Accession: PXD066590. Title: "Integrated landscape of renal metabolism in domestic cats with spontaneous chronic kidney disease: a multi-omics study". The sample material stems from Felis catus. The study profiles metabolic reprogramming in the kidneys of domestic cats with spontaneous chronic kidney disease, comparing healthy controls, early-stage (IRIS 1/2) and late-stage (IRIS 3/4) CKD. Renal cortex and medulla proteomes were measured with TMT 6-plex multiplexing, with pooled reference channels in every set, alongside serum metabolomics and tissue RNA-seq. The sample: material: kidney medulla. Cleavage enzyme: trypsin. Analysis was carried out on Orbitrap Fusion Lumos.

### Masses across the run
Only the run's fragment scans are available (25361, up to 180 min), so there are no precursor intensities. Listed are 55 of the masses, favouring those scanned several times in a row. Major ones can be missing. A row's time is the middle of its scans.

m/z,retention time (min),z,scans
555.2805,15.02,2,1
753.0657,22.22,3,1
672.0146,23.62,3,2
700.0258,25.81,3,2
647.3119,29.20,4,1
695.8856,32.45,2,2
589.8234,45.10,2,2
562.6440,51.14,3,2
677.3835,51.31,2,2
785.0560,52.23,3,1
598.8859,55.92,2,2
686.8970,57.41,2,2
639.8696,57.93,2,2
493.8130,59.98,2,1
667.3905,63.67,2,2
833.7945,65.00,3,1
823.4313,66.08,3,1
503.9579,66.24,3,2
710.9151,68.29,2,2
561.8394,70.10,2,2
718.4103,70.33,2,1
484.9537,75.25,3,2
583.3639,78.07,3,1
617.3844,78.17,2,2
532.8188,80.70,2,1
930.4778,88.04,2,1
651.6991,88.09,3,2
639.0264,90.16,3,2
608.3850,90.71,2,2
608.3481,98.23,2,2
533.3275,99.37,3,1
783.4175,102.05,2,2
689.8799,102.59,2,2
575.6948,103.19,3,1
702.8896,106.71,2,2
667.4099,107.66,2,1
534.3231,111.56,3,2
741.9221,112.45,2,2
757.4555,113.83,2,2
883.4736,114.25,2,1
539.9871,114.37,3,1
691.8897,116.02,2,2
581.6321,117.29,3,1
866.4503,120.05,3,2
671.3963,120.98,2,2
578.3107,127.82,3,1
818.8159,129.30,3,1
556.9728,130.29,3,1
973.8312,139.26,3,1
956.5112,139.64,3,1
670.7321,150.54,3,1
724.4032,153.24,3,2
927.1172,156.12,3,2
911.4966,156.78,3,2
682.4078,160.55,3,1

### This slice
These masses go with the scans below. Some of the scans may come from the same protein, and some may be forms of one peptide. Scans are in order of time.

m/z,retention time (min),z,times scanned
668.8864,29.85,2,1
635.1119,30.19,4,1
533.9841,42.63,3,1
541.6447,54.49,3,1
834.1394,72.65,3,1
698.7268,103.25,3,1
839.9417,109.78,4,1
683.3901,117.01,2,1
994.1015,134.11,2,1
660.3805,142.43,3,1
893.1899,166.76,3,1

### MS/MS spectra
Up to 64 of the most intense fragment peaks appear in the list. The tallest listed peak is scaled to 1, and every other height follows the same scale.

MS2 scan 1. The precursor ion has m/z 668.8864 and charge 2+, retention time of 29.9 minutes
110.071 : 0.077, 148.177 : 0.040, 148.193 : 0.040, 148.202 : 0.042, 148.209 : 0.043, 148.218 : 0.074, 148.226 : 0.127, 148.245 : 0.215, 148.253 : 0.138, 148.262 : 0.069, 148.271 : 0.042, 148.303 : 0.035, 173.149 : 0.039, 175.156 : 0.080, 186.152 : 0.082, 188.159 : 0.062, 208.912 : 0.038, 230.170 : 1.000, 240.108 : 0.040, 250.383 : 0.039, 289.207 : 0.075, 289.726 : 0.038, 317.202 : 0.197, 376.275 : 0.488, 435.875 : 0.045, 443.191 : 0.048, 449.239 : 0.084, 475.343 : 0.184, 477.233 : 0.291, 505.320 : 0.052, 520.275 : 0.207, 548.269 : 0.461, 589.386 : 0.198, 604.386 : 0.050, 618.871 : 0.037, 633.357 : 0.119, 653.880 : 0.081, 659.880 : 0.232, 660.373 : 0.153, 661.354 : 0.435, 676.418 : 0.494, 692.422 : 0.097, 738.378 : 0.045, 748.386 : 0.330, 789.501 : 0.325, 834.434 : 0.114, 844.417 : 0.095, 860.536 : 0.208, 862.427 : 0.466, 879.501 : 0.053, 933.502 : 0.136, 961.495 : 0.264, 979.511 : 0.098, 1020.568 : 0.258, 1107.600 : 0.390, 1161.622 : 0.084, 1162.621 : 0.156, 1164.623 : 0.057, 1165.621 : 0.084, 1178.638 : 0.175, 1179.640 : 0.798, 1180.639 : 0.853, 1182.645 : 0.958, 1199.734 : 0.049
Candidate peptides:
#1 (+229.16)-SC(+57.02)ALSNVK(+229.16): confident, 99%
Source protein: 10-formyltetrahydrofolate dehydrogenase (ALDH1L1, A0ABI7XFW3)
Assignments:
* 230.17 = cleaved tag
* 289.21 = a1
* 317.20 = b1
* 376.28 = y1
* 449.24 = a2
* 475.34 = y2
* 477.23 = b2
* 520.28 = a3
* 548.27 = b3
* 589.39 = y3
* 633.36 = a4
* 659.88 = precursor-H2O^2+
* 660.37 = precursor-NH3^2+
* 661.35 = b4
* 676.42 = y4
* 748.39 = b5
* 789.50 = y5
* 834.43 = a6
* 844.42 = b6-H2O
* 860.54 = y6
* 862.43 = b6
* 933.50 = a7
* 961.50 = b7
* 1020.57 = y7

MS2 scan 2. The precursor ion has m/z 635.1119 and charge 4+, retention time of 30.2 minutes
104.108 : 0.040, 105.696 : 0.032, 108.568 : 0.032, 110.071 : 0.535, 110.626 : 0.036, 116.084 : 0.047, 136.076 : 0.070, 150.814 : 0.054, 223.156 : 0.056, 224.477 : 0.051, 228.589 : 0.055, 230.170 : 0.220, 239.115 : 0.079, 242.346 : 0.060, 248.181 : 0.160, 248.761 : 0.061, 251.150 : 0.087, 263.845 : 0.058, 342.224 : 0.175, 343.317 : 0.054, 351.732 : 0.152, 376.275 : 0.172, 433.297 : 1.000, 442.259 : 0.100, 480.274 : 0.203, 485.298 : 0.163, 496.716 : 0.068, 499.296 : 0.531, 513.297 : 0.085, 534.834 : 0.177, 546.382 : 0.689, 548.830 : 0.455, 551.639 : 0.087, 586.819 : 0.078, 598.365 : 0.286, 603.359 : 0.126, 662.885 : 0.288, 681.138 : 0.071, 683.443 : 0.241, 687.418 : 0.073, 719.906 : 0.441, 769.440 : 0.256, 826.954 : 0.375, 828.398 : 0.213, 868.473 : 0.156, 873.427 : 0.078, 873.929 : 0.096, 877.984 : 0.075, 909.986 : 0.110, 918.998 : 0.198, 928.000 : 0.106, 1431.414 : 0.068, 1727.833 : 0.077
Candidate peptides:
#1 (+229.16)-K(+229.16)DGTHVVENVDTTHIGK(+229.16): confident, 99%
Source protein: Transglutaminase-like domain-containing protein (F13A1, A0ABI7ZRT8)
Assignments:
* 110.07 = imm. H
* 223.16 = int. HI-CO
* 230.17 = cleaved tag
* 239.12 = int. TH
* 251.15 = int. HI
* 342.22 = y4^2+
* 351.73 = b2^2+
* 376.28 = y1
* 433.30 = y2
* 442.26 = b8^3+
* 480.27 = b9^3+
* 499.30 = b5^2+
* 513.30 = b10^3+
* 546.38 = y3
* 548.83 = b6^2+
* 551.64 = b11^3+
* 598.37 = b7^2+
* 662.89 = b8^2+
* 683.44 = y4
* 719.91 = b9^2+
* 769.44 = b10^2+
* 826.95 = b11^2+
* 868.47 = b12-H2O^2+
* 909.99 = y15-NH3^2+
* 919.00 = b13-H2O^2+
* 928.00 = b13^2+

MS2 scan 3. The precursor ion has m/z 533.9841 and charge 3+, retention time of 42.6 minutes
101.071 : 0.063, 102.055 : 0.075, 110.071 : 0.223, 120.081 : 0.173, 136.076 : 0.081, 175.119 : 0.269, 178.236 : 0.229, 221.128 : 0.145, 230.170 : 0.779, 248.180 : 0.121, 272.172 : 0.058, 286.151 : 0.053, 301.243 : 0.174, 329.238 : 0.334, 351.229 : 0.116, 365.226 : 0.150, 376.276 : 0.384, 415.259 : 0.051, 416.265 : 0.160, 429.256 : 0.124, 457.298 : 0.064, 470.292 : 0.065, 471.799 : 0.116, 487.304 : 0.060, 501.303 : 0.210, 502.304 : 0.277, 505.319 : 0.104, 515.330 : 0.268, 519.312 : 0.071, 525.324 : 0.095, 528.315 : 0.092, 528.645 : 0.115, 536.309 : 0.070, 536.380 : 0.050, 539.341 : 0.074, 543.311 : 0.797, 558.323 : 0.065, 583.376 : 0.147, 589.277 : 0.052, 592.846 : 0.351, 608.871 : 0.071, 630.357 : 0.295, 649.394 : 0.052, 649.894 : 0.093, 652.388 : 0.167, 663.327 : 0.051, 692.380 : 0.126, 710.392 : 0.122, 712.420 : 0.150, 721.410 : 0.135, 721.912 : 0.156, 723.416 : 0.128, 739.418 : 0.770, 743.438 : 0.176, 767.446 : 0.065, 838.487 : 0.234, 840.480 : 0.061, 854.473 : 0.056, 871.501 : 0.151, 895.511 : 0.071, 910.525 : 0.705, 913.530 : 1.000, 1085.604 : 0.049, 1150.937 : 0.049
Candidate peptides:
#1 (+229.16)-RTLEQIDVIQR: confident, 99%
Source protein: Dipeptidase (DPEP1, A0ABI7VQ74)
Assignments:
* 101.07 = imm. Q
* 102.06 = imm. E
* 175.12 = y1
* 230.17 = cleaved tag
* 286.15 = y2-NH3
* 365.23 = b4^2+
* 416.27 = y3
* 429.26 = b5^2+
* 470.29 = b2-NH3
* 515.33 = y4
* 543.31 = b7^2+
* 583.38 = b3-NH3
* 592.85 = b8^2+
* 630.36 = y5
* 649.39 = b9^2+
* 712.42 = b4-NH3
* 743.44 = y6
* 840.48 = b5-NH3
* 854.47 = y7-NH3
* 871.50 = y7

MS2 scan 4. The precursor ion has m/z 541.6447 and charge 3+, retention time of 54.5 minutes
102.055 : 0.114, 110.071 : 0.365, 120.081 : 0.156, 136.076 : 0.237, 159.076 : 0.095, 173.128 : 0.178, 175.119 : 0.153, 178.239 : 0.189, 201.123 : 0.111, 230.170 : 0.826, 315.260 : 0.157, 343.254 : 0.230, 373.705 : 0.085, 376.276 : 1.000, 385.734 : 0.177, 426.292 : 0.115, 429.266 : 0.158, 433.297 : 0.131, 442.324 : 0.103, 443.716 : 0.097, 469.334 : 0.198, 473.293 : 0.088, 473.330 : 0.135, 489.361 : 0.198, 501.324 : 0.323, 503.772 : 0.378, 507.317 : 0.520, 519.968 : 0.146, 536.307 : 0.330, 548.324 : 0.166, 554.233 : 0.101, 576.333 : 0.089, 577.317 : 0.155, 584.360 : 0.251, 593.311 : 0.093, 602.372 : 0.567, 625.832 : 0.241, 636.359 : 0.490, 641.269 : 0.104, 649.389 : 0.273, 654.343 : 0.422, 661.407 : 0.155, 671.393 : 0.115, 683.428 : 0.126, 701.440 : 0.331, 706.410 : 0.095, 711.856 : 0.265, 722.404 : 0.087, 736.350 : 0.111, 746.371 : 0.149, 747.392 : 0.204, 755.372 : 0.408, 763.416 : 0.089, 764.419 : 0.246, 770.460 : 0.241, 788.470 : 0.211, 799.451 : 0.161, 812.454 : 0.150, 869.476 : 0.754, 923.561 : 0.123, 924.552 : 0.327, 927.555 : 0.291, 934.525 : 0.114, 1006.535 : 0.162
Candidate peptides:
#1 (+229.16)-GTITVSAQEMK(+229.16): confident, 99%
Source protein: C2 domain-containing protein (CPNE1, A0ABI7ZVQ2)
Assignments:
* 102.06 = imm. E
* 230.17 = cleaved tag
* 373.71 = y4-H2O^2+
* 376.28 = y1
* 473.33 = a3
* 501.32 = b3
* 507.32 = y2
* 584.36 = b4-H2O
* 602.37 = b4
* 636.36 = y3
* 683.43 = b5-H2O
* 701.44 = b5
* 747.39 = y4-NH3
* 764.42 = y4
* 770.46 = b6-H2O
* 788.47 = b6

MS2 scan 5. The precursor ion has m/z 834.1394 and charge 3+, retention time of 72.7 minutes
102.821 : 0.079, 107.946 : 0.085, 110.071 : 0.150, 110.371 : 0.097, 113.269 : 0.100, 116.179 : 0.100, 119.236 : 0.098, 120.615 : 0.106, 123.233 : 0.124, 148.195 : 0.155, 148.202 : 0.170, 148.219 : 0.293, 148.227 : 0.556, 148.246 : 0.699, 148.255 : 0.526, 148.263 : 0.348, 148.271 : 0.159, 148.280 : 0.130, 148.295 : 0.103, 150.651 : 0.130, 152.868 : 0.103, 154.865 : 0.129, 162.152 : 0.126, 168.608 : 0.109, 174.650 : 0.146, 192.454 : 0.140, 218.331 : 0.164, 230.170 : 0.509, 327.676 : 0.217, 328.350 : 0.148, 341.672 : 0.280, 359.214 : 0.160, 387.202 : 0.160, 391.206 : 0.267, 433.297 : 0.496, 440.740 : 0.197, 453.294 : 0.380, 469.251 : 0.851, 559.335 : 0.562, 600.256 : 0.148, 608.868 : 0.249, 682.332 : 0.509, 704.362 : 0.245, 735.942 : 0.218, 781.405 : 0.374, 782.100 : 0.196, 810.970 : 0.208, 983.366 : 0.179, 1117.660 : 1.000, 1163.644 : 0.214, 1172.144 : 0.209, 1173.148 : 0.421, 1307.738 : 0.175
Candidate peptides:
#1 (+229.16)-EGHEVVGVFTVPDK(+229.16)DGK(+229.16): confident, 99%
Source protein: 10-formyltetrahydrofolate dehydrogenase (ALDH1L1, A0ABI7XFW3)
Assignments:
* 110.07 = imm. H
* 230.17 = cleaved tag
* 341.67 = b4^2+
* 359.21 = b1
* 391.21 = b5^2+
* 433.30 = y2
* 440.74 = b6^2+
* 453.29 = y4^2+
* 469.25 = b7^2+
* 559.34 = y6^2+
* 608.87 = y7^2+
* 682.33 = b4
* 781.41 = b5
* 810.97 = y11^2+
* 1117.66 = y6

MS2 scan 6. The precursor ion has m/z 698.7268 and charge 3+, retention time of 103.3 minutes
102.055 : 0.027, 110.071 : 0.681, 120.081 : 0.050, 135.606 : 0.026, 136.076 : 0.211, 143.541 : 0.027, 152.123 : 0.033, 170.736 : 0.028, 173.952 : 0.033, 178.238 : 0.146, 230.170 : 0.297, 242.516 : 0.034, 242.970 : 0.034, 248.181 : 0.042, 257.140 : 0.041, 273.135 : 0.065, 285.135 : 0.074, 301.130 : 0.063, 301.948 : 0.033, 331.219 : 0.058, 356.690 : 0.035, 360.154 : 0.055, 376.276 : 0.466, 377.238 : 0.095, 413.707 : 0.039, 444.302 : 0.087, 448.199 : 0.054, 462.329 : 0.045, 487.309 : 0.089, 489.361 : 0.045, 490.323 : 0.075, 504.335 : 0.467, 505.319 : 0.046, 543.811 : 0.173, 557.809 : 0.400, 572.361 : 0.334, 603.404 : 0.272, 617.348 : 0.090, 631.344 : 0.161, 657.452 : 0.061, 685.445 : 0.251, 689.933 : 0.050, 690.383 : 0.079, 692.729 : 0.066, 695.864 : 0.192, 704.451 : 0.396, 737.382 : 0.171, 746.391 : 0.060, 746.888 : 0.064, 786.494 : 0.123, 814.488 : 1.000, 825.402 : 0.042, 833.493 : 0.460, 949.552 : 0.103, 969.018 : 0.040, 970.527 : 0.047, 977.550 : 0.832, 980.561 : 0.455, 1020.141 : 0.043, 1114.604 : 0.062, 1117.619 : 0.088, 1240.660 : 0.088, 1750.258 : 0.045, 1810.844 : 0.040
Candidate peptides:
#1 (+229.16)-TLQLEYHFETVQK(+229.16): confident, 99%
Source protein: C2 domain-containing protein (CPNE1, A0ABI7ZVQ2)
Assignments:
* 102.06 = imm. E
* 110.07 = imm. H
* 120.08 = imm. F
* 136.08 = imm. Y
* 230.17 = cleaved tag
* 257.14 = int. HF-CO
* 273.14 = int. YH-CO
* 285.14 = int. HF
* 301.13 = int. YH
* 331.22 = b1
* 376.28 = y1
* 444.30 = b2
* 448.20 = int. YHF
* 487.31 = y2-NH3
* 504.34 = y2
* 557.81 = b7^2+
* 572.36 = b3
* 603.40 = y3
* 631.34 = b8^2+
* 657.45 = a4
* 685.45 = b4
* 692.73 = precursor-H2O^3+
* 695.86 = b9^2+
* 704.45 = y4
* 737.38 = b10-H2O^2+
* 746.39 = b10^2+
* 746.89 = b10^2+ 13C
* 786.49 = a5
* 814.49 = b5
* 833.49 = y5
* 949.55 = a6
* 977.55 = b6
* 980.56 = y6
* 1114.60 = b7
* 1117.62 = y7

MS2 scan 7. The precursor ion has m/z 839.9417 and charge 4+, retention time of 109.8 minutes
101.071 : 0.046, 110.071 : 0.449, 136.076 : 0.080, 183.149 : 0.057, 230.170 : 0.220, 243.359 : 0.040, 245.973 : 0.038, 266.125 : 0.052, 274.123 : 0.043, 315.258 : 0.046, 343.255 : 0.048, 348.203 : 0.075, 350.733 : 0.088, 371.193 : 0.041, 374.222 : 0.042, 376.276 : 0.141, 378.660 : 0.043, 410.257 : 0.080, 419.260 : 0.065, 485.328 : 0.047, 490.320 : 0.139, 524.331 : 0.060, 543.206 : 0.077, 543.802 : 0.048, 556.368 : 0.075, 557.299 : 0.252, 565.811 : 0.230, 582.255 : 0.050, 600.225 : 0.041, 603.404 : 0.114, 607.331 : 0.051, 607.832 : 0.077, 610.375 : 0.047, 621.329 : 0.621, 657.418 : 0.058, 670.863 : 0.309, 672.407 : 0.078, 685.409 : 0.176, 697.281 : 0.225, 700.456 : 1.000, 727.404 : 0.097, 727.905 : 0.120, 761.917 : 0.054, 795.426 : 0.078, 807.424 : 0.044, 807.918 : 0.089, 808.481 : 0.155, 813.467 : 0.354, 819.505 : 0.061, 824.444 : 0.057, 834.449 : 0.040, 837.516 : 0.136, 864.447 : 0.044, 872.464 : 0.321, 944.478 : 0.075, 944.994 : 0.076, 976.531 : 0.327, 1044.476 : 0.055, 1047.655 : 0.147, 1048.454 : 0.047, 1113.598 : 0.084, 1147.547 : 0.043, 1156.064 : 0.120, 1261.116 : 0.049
Candidate peptides:
#1 (+229.16)-LAAAEQYHQVLC(+57.02)PGPSQDDPLHPLNK(+229.16): confident, 99%
Source protein: Protein-lysine N-trimethyltransferase SMYD5 (SMYD5, A0ABI7X7Z5)
Assignments:
* 101.07 = imm. Q
* 110.07 = imm. H
* 136.08 = imm. Y
* 230.17 = cleaved tag
* 266.13 = int. HQ
* 274.12 = int. LC(+57.02)
* 315.26 = a1
* 343.26 = b1
* 348.20 = int. PLH
* 350.73 = y4^2+
* 376.28 = y1
* 419.26 = y5^2+
* 485.33 = b3
* 490.32 = y2
* 524.33 = y7^2+
* 543.21 = int. PSQDD
* 556.37 = b4
* 557.30 = b8^2+
* 582.26 = int. PGPSQD
* 603.40 = y3
* 621.33 = b9^2+
* 657.42 = a5
* 670.86 = b10^2+
* 685.41 = b5
* 700.46 = y4
* 727.40 = b11^2+
* 727.91 = b11^2+ 13C
* 795.43 = y12^2+
* 807.42 = b12^2+
* 813.47 = b6
* 837.52 = y5
* 872.46 = y14^2+
* 976.53 = b7
* 1047.66 = y7
* 1113.60 = b8

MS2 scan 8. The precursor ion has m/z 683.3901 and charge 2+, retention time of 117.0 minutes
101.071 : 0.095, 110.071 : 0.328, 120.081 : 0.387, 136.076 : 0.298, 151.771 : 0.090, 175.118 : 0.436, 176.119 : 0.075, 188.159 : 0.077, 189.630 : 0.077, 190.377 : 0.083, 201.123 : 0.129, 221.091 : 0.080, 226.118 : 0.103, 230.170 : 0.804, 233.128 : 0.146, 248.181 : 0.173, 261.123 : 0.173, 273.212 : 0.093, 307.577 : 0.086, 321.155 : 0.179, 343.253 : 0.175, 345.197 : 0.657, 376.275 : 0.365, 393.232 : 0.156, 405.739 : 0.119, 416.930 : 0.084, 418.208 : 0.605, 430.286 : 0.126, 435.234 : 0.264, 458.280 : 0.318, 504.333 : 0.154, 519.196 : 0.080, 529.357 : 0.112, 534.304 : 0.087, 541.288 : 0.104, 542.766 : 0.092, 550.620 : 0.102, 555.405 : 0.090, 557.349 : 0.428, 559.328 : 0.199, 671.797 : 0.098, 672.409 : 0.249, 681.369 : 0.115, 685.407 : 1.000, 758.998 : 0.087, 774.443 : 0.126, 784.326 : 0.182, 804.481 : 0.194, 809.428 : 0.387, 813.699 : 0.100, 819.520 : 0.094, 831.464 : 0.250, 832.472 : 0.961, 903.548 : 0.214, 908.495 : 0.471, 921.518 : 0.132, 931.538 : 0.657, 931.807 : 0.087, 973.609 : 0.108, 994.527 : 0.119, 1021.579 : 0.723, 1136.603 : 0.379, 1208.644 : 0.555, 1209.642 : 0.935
Candidate peptides:
#1 (+229.16)-DIVQFVPYR: confident, 99%
Source protein: C2 domain-containing protein (CPNE1, A0ABI7ZVQ2)
Assignments:
* 101.07 = imm. Q
* 120.08 = imm. F
* 136.08 = imm. Y
* 175.12 = y1
* 176.12 = y1 13C
* 230.17 = cleaved tag
* 233.13 = int. PY-CO
* 261.12 = int. PY
* 321.16 = y2-NH3
* 345.20 = b1
* 418.21 = y3-NH3
* 430.29 = a2
* 435.23 = y3
* 458.28 = b2
* 529.36 = a3
* 534.30 = y4
* 557.35 = b3
* 681.37 = y5
* 685.41 = b4
* 804.48 = a5
* 809.43 = y6
* 832.47 = b5
* 903.55 = a6
* 908.50 = y7
* 931.54 = b6
* 1021.58 = y8

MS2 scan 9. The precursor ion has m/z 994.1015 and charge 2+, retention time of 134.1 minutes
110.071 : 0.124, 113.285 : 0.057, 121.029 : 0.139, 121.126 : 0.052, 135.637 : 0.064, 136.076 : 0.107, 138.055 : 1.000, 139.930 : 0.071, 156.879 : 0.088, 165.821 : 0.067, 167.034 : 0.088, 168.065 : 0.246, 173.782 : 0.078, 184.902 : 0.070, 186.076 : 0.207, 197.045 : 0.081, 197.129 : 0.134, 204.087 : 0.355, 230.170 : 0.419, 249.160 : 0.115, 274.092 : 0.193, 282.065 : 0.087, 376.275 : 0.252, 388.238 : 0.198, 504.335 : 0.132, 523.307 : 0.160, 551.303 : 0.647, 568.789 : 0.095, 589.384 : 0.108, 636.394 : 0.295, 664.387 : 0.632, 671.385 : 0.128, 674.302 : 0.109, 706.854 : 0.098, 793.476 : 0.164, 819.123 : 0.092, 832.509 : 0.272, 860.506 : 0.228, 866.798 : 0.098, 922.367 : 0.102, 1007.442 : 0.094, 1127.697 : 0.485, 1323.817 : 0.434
Candidate peptides:
#1 (+229.16)-GTYIPVPVVSQLQK(+229.16): confident, 99%
Source protein: Transglutaminase-like domain-containing protein (F13A1, A0ABI7ZRT8)
Assignments:
* 136.08 = imm. Y
* 197.13 = int. PV
* 230.17 = cleaved tag
* 376.28 = y1
* 388.24 = b2
* 504.34 = y2
* 523.31 = a3
* 551.30 = b3
* 636.39 = a4
* 664.39 = b4
* 832.51 = y5
* 860.51 = b6
* 1127.70 = y8
* 1323.82 = y10

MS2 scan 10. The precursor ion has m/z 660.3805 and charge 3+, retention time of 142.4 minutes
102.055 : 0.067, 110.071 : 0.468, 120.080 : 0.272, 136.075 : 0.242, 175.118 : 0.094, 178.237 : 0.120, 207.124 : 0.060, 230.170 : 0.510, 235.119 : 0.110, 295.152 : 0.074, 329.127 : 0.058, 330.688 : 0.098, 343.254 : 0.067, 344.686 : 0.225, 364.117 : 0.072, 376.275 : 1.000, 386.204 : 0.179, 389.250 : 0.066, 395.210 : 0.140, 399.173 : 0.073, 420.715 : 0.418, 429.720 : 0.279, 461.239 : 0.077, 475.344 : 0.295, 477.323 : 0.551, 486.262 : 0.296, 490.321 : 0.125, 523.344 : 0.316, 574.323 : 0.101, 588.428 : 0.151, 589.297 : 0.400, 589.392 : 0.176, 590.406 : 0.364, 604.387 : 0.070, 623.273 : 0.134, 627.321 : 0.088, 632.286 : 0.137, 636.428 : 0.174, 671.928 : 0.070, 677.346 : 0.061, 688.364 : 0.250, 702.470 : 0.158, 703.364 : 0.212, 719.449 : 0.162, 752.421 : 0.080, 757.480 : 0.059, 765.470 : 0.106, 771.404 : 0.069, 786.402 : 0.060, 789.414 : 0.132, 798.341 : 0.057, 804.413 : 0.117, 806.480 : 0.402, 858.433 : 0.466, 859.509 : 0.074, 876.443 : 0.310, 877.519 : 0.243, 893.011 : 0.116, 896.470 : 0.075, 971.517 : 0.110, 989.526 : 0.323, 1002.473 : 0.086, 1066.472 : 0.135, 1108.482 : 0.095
Candidate peptides:
#1 (+229.16)-AGC(+57.02)AVTSLLASELTK(+229.16): confident, 99%
Source protein: Diaphanous related formin 1 (DIAPH1, A0ABI8AE15)
Assignments:
* 102.06 = imm. E
* 230.17 = cleaved tag
* 376.28 = y1
* 477.32 = y2
* 589.30 = b4
* 590.41 = y3
* 688.36 = b5
* 719.45 = y4
* 771.40 = b6-H2O
* 789.41 = b6
* 806.48 = y5
* 858.43 = b7-H2O
* 859.51 = y6-H2O
* 876.44 = b7
* 877.52 = y6
* 971.52 = b8-H2O
* 989.53 = b8

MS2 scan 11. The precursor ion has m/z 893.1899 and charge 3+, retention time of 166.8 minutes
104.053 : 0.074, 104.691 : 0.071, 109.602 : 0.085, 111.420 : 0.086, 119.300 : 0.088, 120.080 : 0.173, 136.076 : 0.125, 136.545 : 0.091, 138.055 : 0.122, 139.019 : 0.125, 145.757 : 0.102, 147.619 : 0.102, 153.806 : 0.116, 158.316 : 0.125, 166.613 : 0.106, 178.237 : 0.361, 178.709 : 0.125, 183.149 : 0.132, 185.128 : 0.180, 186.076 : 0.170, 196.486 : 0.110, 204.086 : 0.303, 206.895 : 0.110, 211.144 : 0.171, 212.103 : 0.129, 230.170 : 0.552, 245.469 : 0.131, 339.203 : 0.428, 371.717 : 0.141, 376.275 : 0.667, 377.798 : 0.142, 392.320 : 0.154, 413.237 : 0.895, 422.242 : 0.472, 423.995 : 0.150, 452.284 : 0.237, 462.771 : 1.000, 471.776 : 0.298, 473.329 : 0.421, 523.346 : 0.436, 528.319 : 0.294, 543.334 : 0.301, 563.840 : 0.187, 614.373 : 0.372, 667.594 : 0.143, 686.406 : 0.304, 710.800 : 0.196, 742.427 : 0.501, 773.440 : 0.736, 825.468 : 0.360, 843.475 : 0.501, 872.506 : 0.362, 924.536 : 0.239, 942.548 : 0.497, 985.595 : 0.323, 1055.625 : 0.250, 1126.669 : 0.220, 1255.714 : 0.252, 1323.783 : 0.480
Candidate peptides:
#1 (+229.16)-EALAQTVLAEVPIQLVSYFK(+229.16): confident, 99%
Source protein: C2 domain-containing protein (CPNE1, A0ABI7ZVQ2)
Assignments:
* 120.08 = imm. F
* 136.08 = imm. Y
* 183.15 = int. PI-CO
* 185.13 = int. AL
* 211.14 = int. PI
* 230.17 = cleaved tag
* 339.20 = int. PIQ
* 376.28 = y1
* 413.24 = int. VLAE
* 452.28 = int. PIQL
* 523.35 = y2
* 543.33 = b3
* 614.37 = b4
* 686.41 = y3
* 742.43 = b5
* 773.44 = y4
* 825.47 = b6-H2O
* 843.48 = b6
* 872.51 = y5
* 924.54 = b7-H2O
* 942.55 = b7
* 985.60 = y6
* 1055.63 = b8
* 1126.67 = b9
* 1255.71 = b10
* 1323.78 = y9

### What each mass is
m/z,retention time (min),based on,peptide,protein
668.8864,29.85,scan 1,(+229.16)-SC(+57.02)ALSNVK(+229.16),ALDH1L1
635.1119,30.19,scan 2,(+229.16)-K(+229.16)DGTHVVENVDTTHIGK(+229.16),F13A1
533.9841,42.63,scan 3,(+229.16)-RTLEQIDVIQR,DPEP1
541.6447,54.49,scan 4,(+229.16)-GTITVSAQEMK(+229.16),CPNE1
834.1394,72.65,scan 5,(+229.16)-EGHEVVGVFTVPDK(+229.16)DGK(+229.16),ALDH1L1
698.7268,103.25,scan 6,(+229.16)-TLQLEYHFETVQK(+229.16),CPNE1
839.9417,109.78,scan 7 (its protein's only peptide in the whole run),(+229.16)-LAAAEQYHQVLC(+57.02)PGPSQDDPLHPLNK(+229.16),SMYD5 (rests on one peptide)
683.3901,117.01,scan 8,(+229.16)-DIVQFVPYR,CPNE1
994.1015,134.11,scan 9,(+229.16)-GTYIPVPVVSQLQK(+229.16),F13A1
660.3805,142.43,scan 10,(+229.16)-AGC(+57.02)AVTSLLASELTK(+229.16),DIAPH1
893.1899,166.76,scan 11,(+229.16)-EALAQTVLAEVPIQLVSYFK(+229.16),CPNE1

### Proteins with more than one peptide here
- Scans 1 and 5: 2 peptides of 10-formyltetrahydrofolate dehydrogenase (ALDH1L1, A0ABI7XFW3). These scans cover residues 22-38 and 661-668 of its 902 residues.
- Scans 2 and 9: 2 peptides of Transglutaminase-like domain-containing protein (F13A1, A0ABI7ZRT8). These scans cover residues 115-128 and 447-463 of its 732 residues.
- Scans 4, 6, 8 and 11: 4 peptides of C2 domain-containing protein (CPNE1, A0ABI7ZVQ2). These scans cover residues 142-154, 206-216, 560-568 and 576-595 of its 618 residues.